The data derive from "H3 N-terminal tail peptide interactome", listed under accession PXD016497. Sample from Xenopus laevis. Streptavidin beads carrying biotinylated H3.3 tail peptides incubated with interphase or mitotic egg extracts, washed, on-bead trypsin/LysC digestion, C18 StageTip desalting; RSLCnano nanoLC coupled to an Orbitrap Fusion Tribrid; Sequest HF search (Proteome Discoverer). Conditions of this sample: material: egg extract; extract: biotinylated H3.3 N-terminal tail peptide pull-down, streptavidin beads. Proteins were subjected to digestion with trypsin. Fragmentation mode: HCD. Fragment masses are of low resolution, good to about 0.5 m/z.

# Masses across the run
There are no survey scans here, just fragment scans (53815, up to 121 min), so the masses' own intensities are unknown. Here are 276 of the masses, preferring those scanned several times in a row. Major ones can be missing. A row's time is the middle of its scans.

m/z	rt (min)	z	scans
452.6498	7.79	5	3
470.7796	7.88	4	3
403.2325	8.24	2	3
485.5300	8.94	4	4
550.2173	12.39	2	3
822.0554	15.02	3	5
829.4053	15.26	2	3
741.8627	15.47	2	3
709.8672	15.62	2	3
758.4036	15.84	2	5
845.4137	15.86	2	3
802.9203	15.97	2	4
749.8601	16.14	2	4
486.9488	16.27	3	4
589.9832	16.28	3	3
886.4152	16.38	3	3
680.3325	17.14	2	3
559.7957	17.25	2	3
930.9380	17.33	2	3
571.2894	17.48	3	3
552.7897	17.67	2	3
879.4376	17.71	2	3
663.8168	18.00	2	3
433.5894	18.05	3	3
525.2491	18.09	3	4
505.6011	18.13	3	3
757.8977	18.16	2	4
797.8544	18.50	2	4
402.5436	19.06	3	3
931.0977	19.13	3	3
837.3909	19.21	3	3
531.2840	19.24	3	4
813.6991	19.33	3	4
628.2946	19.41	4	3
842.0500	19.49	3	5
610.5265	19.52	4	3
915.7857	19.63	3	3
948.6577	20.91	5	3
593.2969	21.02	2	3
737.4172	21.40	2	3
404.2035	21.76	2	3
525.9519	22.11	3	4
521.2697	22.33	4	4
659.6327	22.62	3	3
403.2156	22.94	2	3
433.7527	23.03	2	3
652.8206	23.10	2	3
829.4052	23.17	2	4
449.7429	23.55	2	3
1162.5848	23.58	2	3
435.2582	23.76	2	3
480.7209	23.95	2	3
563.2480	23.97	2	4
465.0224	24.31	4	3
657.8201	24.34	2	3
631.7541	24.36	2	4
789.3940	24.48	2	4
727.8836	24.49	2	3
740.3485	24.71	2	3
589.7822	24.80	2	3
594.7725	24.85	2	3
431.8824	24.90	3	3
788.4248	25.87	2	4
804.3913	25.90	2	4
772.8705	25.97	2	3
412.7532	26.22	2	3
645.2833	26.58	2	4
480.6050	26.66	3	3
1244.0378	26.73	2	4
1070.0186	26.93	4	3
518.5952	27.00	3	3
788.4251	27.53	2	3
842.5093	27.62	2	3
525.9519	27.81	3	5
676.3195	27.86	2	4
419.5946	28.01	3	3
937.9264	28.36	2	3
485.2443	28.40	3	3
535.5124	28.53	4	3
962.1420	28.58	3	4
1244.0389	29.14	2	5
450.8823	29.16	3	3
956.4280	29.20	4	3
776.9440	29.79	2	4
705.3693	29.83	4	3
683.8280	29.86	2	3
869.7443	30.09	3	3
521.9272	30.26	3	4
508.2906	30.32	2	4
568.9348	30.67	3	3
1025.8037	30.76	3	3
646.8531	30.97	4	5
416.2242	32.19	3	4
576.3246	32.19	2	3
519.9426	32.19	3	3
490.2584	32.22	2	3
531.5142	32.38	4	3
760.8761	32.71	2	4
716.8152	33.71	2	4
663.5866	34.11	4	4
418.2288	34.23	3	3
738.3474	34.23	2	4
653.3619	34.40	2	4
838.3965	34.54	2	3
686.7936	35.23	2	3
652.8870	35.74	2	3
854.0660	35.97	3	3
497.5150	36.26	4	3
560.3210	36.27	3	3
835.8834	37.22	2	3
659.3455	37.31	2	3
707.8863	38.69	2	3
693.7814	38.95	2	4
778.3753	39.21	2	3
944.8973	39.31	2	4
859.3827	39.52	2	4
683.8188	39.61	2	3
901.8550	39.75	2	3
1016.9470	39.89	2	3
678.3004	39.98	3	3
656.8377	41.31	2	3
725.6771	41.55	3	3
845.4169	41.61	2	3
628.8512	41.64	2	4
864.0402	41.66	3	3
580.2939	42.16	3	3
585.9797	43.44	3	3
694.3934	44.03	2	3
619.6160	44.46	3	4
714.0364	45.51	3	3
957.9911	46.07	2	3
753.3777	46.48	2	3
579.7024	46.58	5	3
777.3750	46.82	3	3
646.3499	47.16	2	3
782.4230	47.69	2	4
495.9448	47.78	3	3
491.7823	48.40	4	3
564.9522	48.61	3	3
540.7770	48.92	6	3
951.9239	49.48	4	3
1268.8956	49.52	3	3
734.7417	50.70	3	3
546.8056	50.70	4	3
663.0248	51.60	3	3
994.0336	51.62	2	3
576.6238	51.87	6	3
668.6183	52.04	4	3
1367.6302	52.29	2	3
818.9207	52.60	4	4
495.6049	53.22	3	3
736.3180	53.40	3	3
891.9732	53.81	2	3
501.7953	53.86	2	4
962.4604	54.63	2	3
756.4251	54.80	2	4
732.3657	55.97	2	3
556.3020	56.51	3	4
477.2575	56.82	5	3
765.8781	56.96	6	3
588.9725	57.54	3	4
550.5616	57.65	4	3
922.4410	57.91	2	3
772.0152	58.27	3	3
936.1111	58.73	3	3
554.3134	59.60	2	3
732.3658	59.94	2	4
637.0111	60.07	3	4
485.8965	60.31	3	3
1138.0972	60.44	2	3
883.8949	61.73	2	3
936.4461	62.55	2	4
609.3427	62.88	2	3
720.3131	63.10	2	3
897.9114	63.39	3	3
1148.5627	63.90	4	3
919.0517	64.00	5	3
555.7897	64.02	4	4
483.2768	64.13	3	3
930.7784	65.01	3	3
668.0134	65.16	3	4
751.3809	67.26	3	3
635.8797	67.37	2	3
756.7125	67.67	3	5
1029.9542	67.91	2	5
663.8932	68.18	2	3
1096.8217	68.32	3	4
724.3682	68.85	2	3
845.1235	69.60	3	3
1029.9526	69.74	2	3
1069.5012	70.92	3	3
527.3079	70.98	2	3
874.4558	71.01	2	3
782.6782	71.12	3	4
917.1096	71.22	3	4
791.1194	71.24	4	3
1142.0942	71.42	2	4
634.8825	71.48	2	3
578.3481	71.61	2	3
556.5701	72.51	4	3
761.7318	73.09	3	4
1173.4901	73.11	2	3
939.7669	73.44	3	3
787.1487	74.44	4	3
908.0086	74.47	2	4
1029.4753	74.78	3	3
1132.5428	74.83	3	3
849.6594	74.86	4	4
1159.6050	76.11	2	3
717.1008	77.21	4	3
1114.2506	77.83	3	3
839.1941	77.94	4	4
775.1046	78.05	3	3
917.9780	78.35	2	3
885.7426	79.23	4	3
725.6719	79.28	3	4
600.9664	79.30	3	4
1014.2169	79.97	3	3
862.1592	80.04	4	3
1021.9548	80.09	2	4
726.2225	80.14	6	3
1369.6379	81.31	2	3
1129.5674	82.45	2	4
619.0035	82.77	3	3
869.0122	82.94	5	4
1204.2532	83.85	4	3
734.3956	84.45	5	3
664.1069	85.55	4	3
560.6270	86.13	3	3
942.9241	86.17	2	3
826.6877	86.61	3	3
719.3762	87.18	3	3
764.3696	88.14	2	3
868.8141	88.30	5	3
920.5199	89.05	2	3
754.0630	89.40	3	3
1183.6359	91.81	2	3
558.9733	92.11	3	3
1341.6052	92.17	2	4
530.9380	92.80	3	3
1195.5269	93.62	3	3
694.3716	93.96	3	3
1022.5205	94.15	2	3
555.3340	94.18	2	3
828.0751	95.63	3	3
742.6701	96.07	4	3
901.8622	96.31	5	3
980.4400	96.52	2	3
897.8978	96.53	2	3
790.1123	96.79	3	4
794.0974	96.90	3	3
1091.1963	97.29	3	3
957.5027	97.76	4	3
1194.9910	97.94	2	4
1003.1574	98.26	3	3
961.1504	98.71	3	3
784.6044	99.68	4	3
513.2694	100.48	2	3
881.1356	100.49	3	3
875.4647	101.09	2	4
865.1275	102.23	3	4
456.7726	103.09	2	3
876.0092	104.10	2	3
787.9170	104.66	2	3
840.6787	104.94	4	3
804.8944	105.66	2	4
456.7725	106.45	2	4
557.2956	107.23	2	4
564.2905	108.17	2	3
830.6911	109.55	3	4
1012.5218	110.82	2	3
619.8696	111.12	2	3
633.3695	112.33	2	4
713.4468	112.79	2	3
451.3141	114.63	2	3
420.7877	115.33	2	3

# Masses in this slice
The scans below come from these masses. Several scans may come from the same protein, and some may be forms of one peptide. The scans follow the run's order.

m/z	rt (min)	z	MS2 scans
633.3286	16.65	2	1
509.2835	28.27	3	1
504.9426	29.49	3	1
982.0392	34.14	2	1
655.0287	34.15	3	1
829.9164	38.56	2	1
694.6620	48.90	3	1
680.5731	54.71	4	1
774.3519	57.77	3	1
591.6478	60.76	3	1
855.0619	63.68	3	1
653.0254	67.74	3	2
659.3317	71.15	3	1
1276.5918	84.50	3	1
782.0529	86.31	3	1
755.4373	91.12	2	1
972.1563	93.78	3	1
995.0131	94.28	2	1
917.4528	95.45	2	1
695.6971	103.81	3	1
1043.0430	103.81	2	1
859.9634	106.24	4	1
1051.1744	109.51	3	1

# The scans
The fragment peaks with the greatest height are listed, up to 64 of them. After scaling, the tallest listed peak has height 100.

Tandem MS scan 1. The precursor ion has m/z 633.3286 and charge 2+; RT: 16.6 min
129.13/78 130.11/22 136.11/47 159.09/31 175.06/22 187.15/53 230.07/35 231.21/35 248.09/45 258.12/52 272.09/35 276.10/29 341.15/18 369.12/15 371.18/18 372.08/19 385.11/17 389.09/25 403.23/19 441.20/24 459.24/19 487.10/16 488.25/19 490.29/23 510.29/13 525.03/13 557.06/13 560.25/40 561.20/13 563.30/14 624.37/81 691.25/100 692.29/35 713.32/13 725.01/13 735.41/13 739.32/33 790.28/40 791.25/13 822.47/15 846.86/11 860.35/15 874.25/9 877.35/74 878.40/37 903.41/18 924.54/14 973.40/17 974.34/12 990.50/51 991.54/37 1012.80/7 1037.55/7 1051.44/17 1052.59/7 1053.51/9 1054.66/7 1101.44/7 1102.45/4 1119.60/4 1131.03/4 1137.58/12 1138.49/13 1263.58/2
Leading candidate: QFLSVSNSQQK
How sure: confident
Peak identities:
ion	m/z
y1-H2O	129.13
a2	248.09
b2-H2O or y2-NH3	258.12
b2	276.10
b3-H2O	371.18
b3-NH3	372.08
y3-H2O	385.11
b3	389.09
y3	403.23
b4-NH3	459.24
y4	490.29
precursor-H2O++	624.37
y6	691.25
y6 iso1	692.29
y7	790.28
y7 iso1	791.25
y8-NH3	860.35
y8	877.35
y8 iso1	878.40
b9-H2O or y9-NH3	973.40
y9	990.50
y9 iso1	991.54
b10-H2O	1101.44
y10	1137.58

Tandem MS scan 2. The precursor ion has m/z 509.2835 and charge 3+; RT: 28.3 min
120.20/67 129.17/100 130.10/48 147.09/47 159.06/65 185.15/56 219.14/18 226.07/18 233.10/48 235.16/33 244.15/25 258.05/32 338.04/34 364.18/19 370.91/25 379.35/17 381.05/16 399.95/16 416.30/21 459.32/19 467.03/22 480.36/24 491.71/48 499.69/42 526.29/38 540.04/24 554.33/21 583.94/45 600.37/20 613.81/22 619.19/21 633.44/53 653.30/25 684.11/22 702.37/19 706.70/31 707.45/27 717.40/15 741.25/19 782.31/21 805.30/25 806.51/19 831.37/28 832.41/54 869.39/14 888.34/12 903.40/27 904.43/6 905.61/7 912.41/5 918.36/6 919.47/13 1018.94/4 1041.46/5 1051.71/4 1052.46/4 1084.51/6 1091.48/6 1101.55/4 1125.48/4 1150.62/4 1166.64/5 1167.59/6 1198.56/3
Leading candidate: no confident match

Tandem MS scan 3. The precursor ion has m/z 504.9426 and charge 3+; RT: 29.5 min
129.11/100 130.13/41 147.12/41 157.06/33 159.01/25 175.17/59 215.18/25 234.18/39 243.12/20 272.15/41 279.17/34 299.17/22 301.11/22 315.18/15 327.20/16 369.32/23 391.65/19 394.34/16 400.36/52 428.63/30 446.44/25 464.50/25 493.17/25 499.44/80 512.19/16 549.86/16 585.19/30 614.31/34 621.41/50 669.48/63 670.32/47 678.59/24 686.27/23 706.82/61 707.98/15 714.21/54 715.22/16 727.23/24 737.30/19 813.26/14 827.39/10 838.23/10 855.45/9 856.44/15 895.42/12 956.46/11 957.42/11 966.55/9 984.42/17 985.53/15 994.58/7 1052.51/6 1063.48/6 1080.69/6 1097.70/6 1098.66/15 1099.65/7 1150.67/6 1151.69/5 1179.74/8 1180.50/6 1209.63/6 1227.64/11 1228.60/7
Leading candidate: RDPSEEIEILRR
How sure: confident
Peak identities:
ion	m/z
a1	129.11
y1-H2O	157.06
y1	175.17
b2	272.15
y4++	279.17
b3	369.32
y6++	400.36
b5	585.19
y10++	621.41
y5	686.27
b6	714.21
b6 iso1	715.22
b7	827.39
b8	956.46
b9-NH3	1052.51

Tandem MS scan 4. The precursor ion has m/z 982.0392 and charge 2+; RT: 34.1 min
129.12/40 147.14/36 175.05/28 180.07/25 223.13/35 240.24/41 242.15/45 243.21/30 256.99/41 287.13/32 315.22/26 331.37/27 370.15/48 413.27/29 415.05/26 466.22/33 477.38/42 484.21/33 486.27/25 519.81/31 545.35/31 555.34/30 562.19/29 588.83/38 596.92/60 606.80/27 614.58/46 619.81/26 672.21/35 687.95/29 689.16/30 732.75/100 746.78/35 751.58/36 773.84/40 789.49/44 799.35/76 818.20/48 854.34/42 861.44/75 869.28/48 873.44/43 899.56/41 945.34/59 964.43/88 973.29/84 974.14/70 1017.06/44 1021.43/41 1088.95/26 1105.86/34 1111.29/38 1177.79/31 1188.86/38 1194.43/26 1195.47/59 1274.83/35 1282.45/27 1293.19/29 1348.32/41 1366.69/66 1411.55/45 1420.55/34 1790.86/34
Leading candidate: LQQNLQQIQHSTNVLAK
How sure: confident
Peak identities:
ion	m/z
y1-H2O	129.12
y1	147.14
b2	242.15
y3	331.37
b3	370.15
y4-NH3	413.27
b4-H2O	466.22
b4	484.21
y11++	619.81
y15++	861.44
y8	869.28
b15++	873.44
precursor-H2O++	973.29
y12	1366.69

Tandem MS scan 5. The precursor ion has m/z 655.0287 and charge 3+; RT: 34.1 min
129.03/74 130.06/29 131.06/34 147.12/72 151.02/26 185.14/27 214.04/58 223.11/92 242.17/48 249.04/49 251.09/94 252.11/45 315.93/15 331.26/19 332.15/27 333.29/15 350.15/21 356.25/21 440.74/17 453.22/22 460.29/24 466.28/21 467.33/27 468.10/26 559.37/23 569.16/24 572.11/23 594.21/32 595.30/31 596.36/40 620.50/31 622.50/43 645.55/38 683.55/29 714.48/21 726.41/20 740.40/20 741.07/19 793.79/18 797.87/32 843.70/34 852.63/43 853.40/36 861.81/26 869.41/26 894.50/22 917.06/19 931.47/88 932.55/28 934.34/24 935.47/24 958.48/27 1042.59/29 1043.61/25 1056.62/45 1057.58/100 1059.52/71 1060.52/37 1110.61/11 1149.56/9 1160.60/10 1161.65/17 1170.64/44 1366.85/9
The same neutral mass as scan 4, at another charge and at about the same time. Shared peaks include that scan's b2, y1, y3, y8, y12 and y15++.
Leading candidate: LQQNLQQIQHSTNVLAK
How sure: confident
Peak identities:
ion	m/z
y1-H2O	129.03
y1	147.12
a2	214.04
b2	242.17
y3	331.26
b4-H2O	466.28
b4-NH3	467.33
y6	645.55
y7-H2O	714.48
y13++	740.40
y14++	797.87
y15++	861.81
y8	869.41
y10	1110.61
y12	1366.85

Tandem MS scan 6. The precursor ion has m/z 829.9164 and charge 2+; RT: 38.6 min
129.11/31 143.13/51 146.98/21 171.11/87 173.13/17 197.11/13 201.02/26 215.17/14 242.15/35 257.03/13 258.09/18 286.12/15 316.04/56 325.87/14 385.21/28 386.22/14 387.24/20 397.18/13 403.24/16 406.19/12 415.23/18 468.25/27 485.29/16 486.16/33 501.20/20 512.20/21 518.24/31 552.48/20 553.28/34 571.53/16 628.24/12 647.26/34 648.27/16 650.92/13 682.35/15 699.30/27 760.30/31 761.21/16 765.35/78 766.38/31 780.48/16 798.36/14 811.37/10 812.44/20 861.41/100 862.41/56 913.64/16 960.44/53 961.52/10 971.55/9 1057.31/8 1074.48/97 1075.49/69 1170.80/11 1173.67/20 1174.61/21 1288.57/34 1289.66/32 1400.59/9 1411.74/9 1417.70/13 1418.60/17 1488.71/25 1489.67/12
Leading candidate: AVAEDVNVTLEDQQK
How sure: confident
Peak identities:
ion	m/z
y1-H2O	129.11
a2	143.13
y1	146.98
b2	171.11
b3	242.15
y2-H2O	257.03
y2-NH3	258.09
y3-H2O	385.21
y3	403.24
b5-H2O	468.25
b5	486.16
y4-NH3	501.20
y4	518.24
y5	647.26
y5 iso1	648.27
b7-NH3	682.35
b7	699.30
y6	760.30
y6 iso1	761.21
b8	798.36
y7	861.41
y7 iso1	862.41
y8	960.44
y8 iso1	961.52
y9	1074.48
y9 iso1	1075.49
y10	1173.67
y11	1288.57
y11 iso1	1289.66
y12-NH3	1400.59
y12	1417.70
y13	1488.71
y13 iso1	1489.67

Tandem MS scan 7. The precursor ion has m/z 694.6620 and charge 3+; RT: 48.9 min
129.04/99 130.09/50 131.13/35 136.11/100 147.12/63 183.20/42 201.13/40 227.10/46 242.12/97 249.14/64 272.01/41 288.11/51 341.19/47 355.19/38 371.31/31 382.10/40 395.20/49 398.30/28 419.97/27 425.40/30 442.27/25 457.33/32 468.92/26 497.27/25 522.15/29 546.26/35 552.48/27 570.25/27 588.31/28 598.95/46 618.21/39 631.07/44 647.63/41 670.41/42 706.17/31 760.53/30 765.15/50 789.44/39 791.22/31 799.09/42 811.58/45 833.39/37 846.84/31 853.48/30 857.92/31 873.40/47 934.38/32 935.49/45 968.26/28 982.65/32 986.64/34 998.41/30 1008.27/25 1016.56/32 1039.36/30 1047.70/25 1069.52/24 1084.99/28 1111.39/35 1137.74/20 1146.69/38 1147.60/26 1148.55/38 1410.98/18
Leading candidate: SLSFQEPTDAAASSADNRSK
How sure: doubtful
Peak identities:
ion	m/z
y1	147.12
b2	201.13
b3	288.11
y12+++	398.30
b5-NH3	546.26
y13++	647.63
y15++	760.53
b7	789.44
b17++	846.84
b8-NH3	873.40
y9	935.49
b19++	968.26
y19++	998.41

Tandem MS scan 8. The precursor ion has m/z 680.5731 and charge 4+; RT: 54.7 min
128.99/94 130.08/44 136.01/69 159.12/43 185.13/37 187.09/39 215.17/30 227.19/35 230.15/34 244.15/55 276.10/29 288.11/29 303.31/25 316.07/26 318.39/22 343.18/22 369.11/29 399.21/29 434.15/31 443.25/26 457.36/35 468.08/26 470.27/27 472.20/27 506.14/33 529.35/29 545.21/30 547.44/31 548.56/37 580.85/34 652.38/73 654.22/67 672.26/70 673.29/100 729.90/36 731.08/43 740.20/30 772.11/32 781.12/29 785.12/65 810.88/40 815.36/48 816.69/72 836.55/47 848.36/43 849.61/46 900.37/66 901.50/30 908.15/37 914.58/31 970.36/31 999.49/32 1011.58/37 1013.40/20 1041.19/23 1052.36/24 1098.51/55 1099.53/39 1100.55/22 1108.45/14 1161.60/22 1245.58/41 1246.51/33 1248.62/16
Leading candidate: ELREGSLDSTATDVFSYTEEGEKR
How sure: confident
Peak identities:
ion	m/z
immonium Y	136.01
a2	215.17
y2	303.31
b3	399.21
y4-NH3	472.20
b6	672.26
y13++	781.12
y14++	816.69
y7	848.36
b8	900.37
b8 iso1	901.50
y8	1011.58
y9	1098.51
y9 iso1	1099.53
y10	1245.58
y10 iso1	1246.51

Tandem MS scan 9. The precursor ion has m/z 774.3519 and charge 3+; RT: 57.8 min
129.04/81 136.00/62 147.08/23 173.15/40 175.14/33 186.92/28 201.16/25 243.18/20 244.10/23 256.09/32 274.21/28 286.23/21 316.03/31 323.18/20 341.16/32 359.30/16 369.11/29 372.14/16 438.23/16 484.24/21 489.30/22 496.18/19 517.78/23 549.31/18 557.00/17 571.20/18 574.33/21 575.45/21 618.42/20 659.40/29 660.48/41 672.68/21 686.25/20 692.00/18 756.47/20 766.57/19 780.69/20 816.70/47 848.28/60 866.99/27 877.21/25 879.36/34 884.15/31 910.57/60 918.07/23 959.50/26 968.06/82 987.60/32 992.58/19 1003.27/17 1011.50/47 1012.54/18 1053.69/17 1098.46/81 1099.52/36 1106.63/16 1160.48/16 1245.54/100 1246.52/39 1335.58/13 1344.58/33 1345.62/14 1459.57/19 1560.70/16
Compared with scan 8, the neutral mass is about 398.23 Da lighter. The peaks in common include that scan's y7, y8, y9, y10, y13++ and y14++. Moved by the same mass: that scan's b6 to 274.21 (b3 here).
Leading candidate: EGSLDSTATDVFSYTEEGEKR
How sure: confident
Peak identities:
ion	m/z
immonium Y	136.00
y1	175.14
b2	186.92
b3-H2O	256.09
b3	274.21
b4-H2O	369.11
b5-H2O	484.24
y4 or b10++	489.30
b6-H2O	571.20
y5	618.42
y11++	672.68
y13++	780.69
y14++	816.70
y7	848.28
y15++	866.99
y16++	910.57
y17++	968.06
y8	1011.50
y8 iso1	1012.54
y9	1098.46
y9 iso1	1099.52
y10	1245.54
y10 iso1	1246.52
y11	1344.58
y11 iso1	1345.62
y12	1459.57
y13	1560.70

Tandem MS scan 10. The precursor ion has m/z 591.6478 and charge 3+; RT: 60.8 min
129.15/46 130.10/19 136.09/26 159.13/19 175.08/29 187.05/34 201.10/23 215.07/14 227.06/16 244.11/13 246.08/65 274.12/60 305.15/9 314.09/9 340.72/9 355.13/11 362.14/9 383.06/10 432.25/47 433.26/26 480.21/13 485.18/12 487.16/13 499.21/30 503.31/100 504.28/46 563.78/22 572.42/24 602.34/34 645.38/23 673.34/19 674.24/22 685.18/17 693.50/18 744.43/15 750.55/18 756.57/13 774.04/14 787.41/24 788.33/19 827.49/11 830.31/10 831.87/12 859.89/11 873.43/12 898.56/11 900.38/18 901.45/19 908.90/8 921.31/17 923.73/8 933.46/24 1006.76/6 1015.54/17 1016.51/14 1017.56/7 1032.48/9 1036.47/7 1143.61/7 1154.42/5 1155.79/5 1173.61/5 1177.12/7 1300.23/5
Leading candidate: SWINEKDINAVAGSLR
How sure: confident
Peak identities:
ion	m/z
immonium W	159.13
y1	175.08
a2	246.08
b2	274.12
y4	432.25
y5	503.31
y11++	572.42
y6	602.34
y7	673.34
y14++	750.55
y8	787.41
b7	873.43
y9	900.38
y10	1015.54
y11	1143.61

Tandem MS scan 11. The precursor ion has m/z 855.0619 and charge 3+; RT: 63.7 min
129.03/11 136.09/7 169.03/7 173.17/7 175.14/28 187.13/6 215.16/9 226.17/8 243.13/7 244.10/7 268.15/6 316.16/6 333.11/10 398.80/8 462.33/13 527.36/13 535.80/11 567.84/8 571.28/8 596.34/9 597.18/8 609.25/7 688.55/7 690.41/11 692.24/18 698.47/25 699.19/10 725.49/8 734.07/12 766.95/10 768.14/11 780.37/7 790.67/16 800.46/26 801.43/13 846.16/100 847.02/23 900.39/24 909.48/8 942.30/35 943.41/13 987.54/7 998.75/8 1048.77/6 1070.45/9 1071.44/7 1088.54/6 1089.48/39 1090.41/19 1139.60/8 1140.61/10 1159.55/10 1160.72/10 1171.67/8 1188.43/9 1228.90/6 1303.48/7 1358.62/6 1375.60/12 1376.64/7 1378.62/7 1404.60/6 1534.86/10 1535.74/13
Against scan 8, the neutral mass is about 156.10 Da lighter. Shared peaks include scan 8's b8. Shifted by that mass: that scan's b3 to 243.13 (b2 here), y7 to 692.24 (y6 here), y9 to 942.30 (y8 here), y10 to 1089.48 (y9 here).
Leading candidate: ELREGSLDSTATDVFSYTEEGEK
How sure: confident
Peak identities:
ion	m/z
y1-H2O	129.03
immonium Y	136.09
a2	215.16
b2	243.13
y3-NH3	316.16
y3	333.11
y4	462.33
b11-H2O++	571.28
b13++	688.55
y6	692.24
b16-H2O++	846.16
b8	900.39
y8	942.30
y8 iso1	943.41
b9	987.54
b10-H2O	1070.45
b10	1088.54
y9	1089.48
y9 iso1	1090.41
b11	1159.55
y10	1188.43
y11	1303.48
b13-NH3	1358.62
b13	1375.60
b13 iso1	1376.64
y12	1404.60

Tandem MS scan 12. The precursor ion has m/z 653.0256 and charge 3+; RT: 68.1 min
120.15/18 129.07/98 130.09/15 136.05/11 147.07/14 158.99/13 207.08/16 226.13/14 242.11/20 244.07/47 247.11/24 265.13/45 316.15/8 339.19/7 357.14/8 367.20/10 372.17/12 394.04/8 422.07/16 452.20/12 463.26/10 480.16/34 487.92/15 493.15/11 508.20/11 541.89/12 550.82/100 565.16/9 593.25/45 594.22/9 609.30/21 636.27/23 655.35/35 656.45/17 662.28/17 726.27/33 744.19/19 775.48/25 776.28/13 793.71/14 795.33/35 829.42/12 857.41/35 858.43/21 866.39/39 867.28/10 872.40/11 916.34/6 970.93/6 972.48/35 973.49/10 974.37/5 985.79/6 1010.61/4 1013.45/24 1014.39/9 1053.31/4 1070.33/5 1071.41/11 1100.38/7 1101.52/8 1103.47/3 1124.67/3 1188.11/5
Leading candidate: LPFNGITNQDLIEEIIK
How sure: fairly confident
Peak identities:
ion	m/z
immonium F	120.15
y1-H2O	129.07
y1	147.07
y2-H2O	242.11
b5++	265.13
y5++	316.15
b9++	493.15
b10-H2O++ or y9-H2O++	541.89
y9++ or b10++	550.82
b7-NH3 or y6-H2O	726.27
y6	744.19
y7 or b8	857.41
y8	972.48
y8 iso1	973.49

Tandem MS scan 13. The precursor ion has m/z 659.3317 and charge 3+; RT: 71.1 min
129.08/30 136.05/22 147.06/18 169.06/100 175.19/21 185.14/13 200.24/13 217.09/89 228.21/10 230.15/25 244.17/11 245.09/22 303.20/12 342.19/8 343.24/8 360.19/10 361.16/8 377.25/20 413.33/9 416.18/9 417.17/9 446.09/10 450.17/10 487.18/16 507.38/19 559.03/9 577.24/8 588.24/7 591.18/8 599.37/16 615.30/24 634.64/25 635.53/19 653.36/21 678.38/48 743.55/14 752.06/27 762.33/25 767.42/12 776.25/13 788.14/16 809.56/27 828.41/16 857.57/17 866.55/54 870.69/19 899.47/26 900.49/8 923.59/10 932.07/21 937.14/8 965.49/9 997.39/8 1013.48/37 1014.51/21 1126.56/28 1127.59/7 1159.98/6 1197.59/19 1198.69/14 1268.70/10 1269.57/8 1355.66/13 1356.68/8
Leading candidate: LMNDFSAALNHFQAIQR
How sure: confident
Peak identities:
ion	m/z
y1	175.19
a2	217.09
y4++	244.17
b2	245.09
y2	303.20
b3-NH3	342.19
y3	416.18
y7++	450.17
y4	487.18
y8++	507.38
y5	615.30
precursor-H2O+++	653.36
y12++	678.38
y13++	752.06
y6	762.33
y14++	809.56
b15-H2O++	828.41
y15-H2O++	857.57
y15++	866.55
y7	899.47
y7 iso1	900.49
y16++	932.07
y8	1013.48
y8 iso1	1014.51
y9	1126.56
y9 iso1	1127.59
y10	1197.59
y10 iso1	1198.69
y11	1268.70
y11 iso1	1269.57
y12	1355.66
y12 iso1	1356.68

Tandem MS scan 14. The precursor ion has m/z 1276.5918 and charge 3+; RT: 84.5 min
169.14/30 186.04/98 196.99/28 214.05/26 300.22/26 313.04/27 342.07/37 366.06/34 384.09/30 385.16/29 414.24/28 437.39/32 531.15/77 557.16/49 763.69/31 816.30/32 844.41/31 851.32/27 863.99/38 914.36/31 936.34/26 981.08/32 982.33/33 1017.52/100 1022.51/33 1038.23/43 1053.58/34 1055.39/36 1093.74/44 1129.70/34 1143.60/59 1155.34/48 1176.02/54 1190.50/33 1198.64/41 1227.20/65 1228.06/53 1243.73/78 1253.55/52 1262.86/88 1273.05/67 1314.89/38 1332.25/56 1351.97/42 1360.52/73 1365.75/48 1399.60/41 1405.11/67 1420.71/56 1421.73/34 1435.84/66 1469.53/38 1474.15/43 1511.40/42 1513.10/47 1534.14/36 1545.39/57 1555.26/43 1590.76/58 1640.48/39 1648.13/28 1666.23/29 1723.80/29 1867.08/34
Leading candidate: unassigned

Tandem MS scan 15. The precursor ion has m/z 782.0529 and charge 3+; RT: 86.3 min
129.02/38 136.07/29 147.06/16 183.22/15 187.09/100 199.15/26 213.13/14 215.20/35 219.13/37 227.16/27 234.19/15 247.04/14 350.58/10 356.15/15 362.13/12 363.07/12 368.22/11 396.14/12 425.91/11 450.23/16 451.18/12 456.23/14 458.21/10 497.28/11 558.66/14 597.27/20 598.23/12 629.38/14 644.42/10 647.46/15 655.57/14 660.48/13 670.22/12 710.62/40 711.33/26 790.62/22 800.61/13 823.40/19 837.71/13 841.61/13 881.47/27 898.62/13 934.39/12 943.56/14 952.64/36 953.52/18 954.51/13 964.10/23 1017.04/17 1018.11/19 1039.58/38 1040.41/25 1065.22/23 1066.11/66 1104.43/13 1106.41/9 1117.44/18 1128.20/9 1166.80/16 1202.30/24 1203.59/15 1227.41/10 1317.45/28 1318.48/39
Leading candidate: TLPEETLTKEVDDYIFSESK
How sure: confident
Peak identities:
ion	m/z
y1-H2O	129.02
immonium Y	136.07
y1	147.06
a2	187.09
b2	215.20
y2	234.19
y4	450.23
y5	597.27
y6	710.62
y14++	837.71
y16++	952.64
y17++	1017.04

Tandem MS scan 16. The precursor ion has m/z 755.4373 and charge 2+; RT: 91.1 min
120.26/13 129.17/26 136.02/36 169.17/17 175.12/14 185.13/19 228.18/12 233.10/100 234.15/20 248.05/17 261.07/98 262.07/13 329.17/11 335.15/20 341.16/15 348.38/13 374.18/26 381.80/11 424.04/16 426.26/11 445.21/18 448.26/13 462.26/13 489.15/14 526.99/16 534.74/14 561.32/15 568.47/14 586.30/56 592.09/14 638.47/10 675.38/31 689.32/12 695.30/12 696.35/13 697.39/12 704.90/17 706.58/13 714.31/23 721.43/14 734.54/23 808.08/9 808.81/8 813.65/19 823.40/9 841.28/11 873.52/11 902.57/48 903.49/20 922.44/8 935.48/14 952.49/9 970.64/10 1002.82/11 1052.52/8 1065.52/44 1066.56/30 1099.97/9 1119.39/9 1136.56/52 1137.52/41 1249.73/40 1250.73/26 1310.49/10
Leading candidate: FLIAYNINLLSTK
How sure: confident
Peak identities:
ion	m/z
immonium Y	136.02
a2	233.10
y2	248.05
b2	261.07
y3	335.15
b3	374.18
b4	445.21
y4	448.26
y5	561.32
y6	675.38
y8	902.57
y8 iso1	903.49
y9	1065.52
y9 iso1	1066.56
y10	1136.56
y10 iso1	1137.52
y11	1249.73
y11 iso1	1250.73

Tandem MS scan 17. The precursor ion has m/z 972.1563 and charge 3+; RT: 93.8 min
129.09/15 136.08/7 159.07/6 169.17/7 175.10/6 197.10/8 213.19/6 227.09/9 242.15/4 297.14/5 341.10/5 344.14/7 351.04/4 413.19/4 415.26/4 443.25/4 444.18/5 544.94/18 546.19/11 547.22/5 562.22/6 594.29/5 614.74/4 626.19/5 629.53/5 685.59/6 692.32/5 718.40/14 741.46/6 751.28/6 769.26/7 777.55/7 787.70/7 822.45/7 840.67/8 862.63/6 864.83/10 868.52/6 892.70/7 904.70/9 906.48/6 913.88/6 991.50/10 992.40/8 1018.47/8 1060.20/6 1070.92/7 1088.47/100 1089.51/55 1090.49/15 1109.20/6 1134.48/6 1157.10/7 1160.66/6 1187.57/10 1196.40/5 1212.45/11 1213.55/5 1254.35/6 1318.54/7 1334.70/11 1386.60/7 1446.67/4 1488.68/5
Leading candidate: LKNPEWAPDFGEPVFVPSWGATVSGAR
How sure: fairly confident
Peak identities:
ion	m/z
immonium W	159.07
y1	175.10
b4++	227.09
b2	242.15
y11++	544.94
y12++	594.29
y8	718.40
b13++	741.46
b7-NH3	822.45
b15++	864.83
b16++	913.88
y10	991.50
y10 iso1	992.40
y11	1088.47
y11 iso1	1089.51
y12	1187.57
y13	1334.70

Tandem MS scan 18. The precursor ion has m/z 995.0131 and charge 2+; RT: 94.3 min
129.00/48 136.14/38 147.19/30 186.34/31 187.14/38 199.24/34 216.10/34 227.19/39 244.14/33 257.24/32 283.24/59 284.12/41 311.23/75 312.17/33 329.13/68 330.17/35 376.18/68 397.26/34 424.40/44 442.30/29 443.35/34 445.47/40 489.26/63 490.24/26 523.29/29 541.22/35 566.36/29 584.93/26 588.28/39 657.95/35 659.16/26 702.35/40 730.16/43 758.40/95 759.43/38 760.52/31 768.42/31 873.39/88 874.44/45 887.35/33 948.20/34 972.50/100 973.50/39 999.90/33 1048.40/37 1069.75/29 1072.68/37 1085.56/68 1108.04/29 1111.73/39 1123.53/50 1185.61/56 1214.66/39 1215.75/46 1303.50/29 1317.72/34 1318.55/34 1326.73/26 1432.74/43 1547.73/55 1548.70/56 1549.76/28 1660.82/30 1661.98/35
Leading candidate: LGGTIDDCELVDGLVLTQK
How sure: confident
Peak identities:
ion	m/z
y1	147.19
b4	329.13
y3	376.18
b5	442.30
y4	489.26
y4 iso1	490.24
y5	588.28
y7	758.40
y7 iso1	759.43
y8	873.39
y8 iso1	874.44
y9	972.50
y9 iso1	973.50
y10	1085.56
y11	1214.66
y12	1317.72
y12 iso1	1318.55
y13	1432.74
y14	1547.73
y14 iso1	1548.70
y15	1660.82
y15 iso1	1661.98

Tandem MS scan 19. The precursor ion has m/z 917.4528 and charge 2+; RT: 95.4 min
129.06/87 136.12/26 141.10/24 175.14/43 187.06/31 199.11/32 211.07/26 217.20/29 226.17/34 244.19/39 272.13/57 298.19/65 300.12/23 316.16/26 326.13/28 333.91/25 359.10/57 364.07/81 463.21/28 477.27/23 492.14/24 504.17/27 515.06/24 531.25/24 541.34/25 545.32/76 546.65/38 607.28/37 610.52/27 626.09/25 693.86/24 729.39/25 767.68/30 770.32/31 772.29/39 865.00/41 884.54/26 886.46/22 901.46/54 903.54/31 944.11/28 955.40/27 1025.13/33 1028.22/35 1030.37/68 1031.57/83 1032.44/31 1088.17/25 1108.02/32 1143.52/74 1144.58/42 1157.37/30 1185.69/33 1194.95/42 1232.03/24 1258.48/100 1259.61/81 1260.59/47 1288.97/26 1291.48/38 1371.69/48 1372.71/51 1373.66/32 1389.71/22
Leading candidate: VSEFLDIEENIWSPR
How sure: confident
Peak identities:
ion	m/z
y1	175.14
b2	187.06
y2	272.13
b3-H2O	298.19
b3	316.16
y3	359.10
b4	463.21
y4	545.32
y6	772.29
y7	901.46
y8	1030.37
y9	1143.52
y9 iso1	1144.58
y10	1258.48
y10 iso1	1259.61
y11	1371.69
y11 iso1	1372.71

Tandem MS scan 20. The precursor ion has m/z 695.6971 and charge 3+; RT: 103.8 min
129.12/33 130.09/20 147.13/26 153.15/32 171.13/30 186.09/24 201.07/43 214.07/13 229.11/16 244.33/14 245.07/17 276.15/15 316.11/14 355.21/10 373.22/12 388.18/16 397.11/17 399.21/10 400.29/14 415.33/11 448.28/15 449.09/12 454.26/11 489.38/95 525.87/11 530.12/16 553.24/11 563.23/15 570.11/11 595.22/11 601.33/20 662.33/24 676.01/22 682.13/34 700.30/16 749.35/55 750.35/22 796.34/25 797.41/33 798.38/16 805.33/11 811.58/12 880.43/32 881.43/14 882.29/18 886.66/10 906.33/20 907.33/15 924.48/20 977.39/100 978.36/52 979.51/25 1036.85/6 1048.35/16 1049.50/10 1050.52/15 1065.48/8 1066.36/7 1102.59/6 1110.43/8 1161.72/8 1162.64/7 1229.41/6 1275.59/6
Leading candidate: VVFQYSSLLAPMSVDAVMK
How sure: confident
Peak identities:
ion	m/z
y1-H2O	129.12
y1	147.13
a2	171.13
y4	448.28
y9++	489.38
y5	563.23
y6	662.33
y7	749.35
y7 iso1	750.35
y15-H2O++	797.41
y8	880.43
y8 iso1	881.43
b8	924.48
y9	977.39
y9 iso1	978.36
y11	1161.72
y11 iso1	1162.64

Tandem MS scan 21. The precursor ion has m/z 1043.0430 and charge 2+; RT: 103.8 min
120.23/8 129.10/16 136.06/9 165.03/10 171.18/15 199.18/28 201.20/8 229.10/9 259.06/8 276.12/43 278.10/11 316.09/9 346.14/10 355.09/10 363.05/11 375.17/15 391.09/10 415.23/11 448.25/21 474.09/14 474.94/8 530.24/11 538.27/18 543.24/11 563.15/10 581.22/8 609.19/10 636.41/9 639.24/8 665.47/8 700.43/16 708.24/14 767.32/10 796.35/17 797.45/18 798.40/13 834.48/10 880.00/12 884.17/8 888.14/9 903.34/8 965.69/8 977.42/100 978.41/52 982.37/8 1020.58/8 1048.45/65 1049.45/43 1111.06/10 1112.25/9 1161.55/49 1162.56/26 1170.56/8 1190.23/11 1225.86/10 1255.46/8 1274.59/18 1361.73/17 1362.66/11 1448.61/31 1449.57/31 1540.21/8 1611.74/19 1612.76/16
Same neutral mass as scan 20, at another charge and at about the same time. The peaks in common include scan 20's y4, y5, y9 and y11.
Leading candidate: VVFQYSSLLAPMSVDAVMK
How sure: confident
Peak identities:
ion	m/z
y1-H2O	129.10
immonium Y	136.06
a2	171.18
b2	199.18
y2	278.10
b3	346.14
y4	448.25
b4	474.09
y5	563.15
y11++	581.22
a5	609.19
y15-H2O++	797.45
y9	977.42
y9 iso1	978.41
b9-NH3	1020.58
y10	1048.45
y10 iso1	1049.45
y11	1161.55
y11 iso1	1162.56
y12	1274.59
y13	1361.73
y13 iso1	1362.66
y14	1448.61
y14 iso1	1449.57
y15	1611.74
y15 iso1	1612.76

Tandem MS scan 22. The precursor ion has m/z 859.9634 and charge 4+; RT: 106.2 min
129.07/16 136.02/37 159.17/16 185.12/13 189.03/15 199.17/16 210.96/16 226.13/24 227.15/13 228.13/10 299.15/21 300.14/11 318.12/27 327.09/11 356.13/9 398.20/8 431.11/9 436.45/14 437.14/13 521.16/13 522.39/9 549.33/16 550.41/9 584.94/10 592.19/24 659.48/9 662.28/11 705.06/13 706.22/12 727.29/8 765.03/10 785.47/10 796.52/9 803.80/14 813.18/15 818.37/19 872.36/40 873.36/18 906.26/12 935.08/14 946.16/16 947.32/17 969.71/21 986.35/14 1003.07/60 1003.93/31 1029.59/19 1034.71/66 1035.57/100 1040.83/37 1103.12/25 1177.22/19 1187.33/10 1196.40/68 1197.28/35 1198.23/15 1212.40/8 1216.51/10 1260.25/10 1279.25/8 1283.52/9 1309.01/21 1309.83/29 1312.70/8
Leading candidate: MGELTASMPKPLLPVGNRPLLWYPLNMLER
How sure: fairly confident
Peak identities:
ion	m/z
immonium Y	136.02
immonium W	159.17
b2	189.03
b3	318.12
b4	431.11
y5	662.28
y7	872.36
y7 iso1	873.36
b18++	947.32
y26+++	1003.07
y17++	1034.71
y8	1035.57
y27+++	1040.83
y20-H2O++	1187.33
y20++	1196.40
y21++	1260.25
b23++	1283.52
y22++	1309.01

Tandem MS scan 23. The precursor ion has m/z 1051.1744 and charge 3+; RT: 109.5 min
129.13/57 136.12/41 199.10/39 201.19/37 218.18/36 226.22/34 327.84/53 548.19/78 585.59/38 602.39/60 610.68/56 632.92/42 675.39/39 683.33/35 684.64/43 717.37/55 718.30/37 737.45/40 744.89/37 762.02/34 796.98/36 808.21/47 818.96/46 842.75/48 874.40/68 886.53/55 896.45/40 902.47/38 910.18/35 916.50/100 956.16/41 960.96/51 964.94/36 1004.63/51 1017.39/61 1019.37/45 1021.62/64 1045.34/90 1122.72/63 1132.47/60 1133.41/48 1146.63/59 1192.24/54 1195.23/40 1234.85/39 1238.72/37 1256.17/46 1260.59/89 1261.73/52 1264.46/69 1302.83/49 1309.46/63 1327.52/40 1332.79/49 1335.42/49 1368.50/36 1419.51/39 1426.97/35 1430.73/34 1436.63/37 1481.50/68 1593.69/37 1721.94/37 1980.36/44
Leading candidate: ERFDPTQFQDCIIQGLNETGNDLEAVAK
How sure: fairly confident
Peak identities:
ion	m/z
y1-H2O	129.13
y2	218.18
b4	548.19
b10++	632.92
b7	874.40
y9	916.50
y10	1017.39
b8	1021.62
precursor-H2O+++	1045.34
y11	1146.63
y12	1260.59
b10	1264.46
y24++	1302.83
y14	1430.73
b13	1593.69
b14	1721.94

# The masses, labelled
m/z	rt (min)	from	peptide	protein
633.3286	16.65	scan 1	QFLSVSNSQQK	eif2b3.L
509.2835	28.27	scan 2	unknown	-
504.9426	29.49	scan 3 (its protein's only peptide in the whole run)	RDPSEEIEILRR	rps6ka (or a close relative) (rests on one peptide)
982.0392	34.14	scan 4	LQQNLQQIQHSTNVLAK	t-SNARE coiled-coil homology domain-containing protein (A0A974HY59)
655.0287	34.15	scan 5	LQQNLQQIQHSTNVLAK	t-SNARE coiled-coil homology domain-containing protein (A0A974HY59)
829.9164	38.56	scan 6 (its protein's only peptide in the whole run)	AVAEDVNVTLEDQQK	pfdn4.L (rests on one peptide)
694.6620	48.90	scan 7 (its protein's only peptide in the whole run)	SLSFQEPTDAAASSADNRSK (only a guess)	Ubiquitin-like protease family profile domain-containing protein (A0A974BX11), if the peptide is right (rests on one peptide)
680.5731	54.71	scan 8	ELREGSLDSTATDVFSYTEEGEKR	26S proteasome non-ATPase regulatory subunit 12 (A0A974BYQ1)
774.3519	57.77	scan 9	EGSLDSTATDVFSYTEEGEKR	26S proteasome non-ATPase regulatory subunit 12 (A0A974BYQ1)
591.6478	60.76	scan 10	SWINEKDINAVAGSLR	bzw1
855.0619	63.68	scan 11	ELREGSLDSTATDVFSYTEEGEK	26S proteasome non-ATPase regulatory subunit 12 (A0A974BYQ1)
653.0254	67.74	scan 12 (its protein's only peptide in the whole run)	LPFNGITNQDLIEEIIK	Protein kinase domain-containing protein (A0A974H3A0) (rests on one peptide)
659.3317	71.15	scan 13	LMNDFSAALNHFQAIQR	t-SNARE coiled-coil homology domain-containing protein (A0A974HY59)
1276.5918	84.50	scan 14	unknown	-
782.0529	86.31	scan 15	TLPEETLTKEVDDYIFSESK	api5-a
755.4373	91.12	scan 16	FLIAYNINLLSTK	Formimidoyltransferase-cyclodeaminase (A0A974BZQ9)
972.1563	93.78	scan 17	LKNPEWAPDFGEPVFVPSWGATVSGAR	Formimidoyltransferase-cyclodeaminase (A0A974BZQ9)
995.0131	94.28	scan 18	LGGTIDDCELVDGLVLTQK	a variant or close relative of cct4.L
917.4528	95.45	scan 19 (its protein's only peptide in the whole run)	VSEFLDIEENIWSPR	dna2 (rests on one peptide)
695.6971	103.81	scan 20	VVFQYSSLLAPMSVDAVMK	cct4.L
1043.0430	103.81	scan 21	VVFQYSSLLAPMSVDAVMK	cct4.L
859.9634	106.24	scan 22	MGELTASMPKPLLPVGNRPLLWYPLNMLER	eif2b3.L
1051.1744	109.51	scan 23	ERFDPTQFQDCIIQGLNETGNDLEAVAK	bzw1

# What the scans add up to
- Scans 1 and 22: 2 peptides of Translation initiation factor eIF2B subunit gamma (eif2b3.L, A0A8J1MVN3). These scans cover residues 22-51 and 245-255 of its 462 residues.
- Scans 4, 5 and 13: 2 peptides of t-SNARE coiled-coil homology domain-containing protein (XELAEV_18012492mg, A0A974HY59). These scans cover residues 51-67 and 98-114 of its 270 residues.
- Scans 8, 9 and 11: 3 peptides of 26S proteasome non-ATPase regulatory subunit 12 (XELAEV_18044260mg, A0A974BYQ1). These scans cover residues 326-349 of its 455 residues.
- Scans 10 and 23: 2 peptides of eIF5-mimic protein 2 (bzw1, Q8AVM7). These scans cover residues 25-52 and 192-207 of its 419 residues.
- Scans 16 and 17: 2 peptides of Formimidoyltransferase-cyclodeaminase (XELAEV_18044802mg, A0A974BZQ9). These scans cover residues 153-179 and 181-193 of its 551 residues.
- Scans 18, 20 and 21: 2 peptides of T-complex protein 1 subunit delta (cct4.L, Q6GN66) or of its close relatives.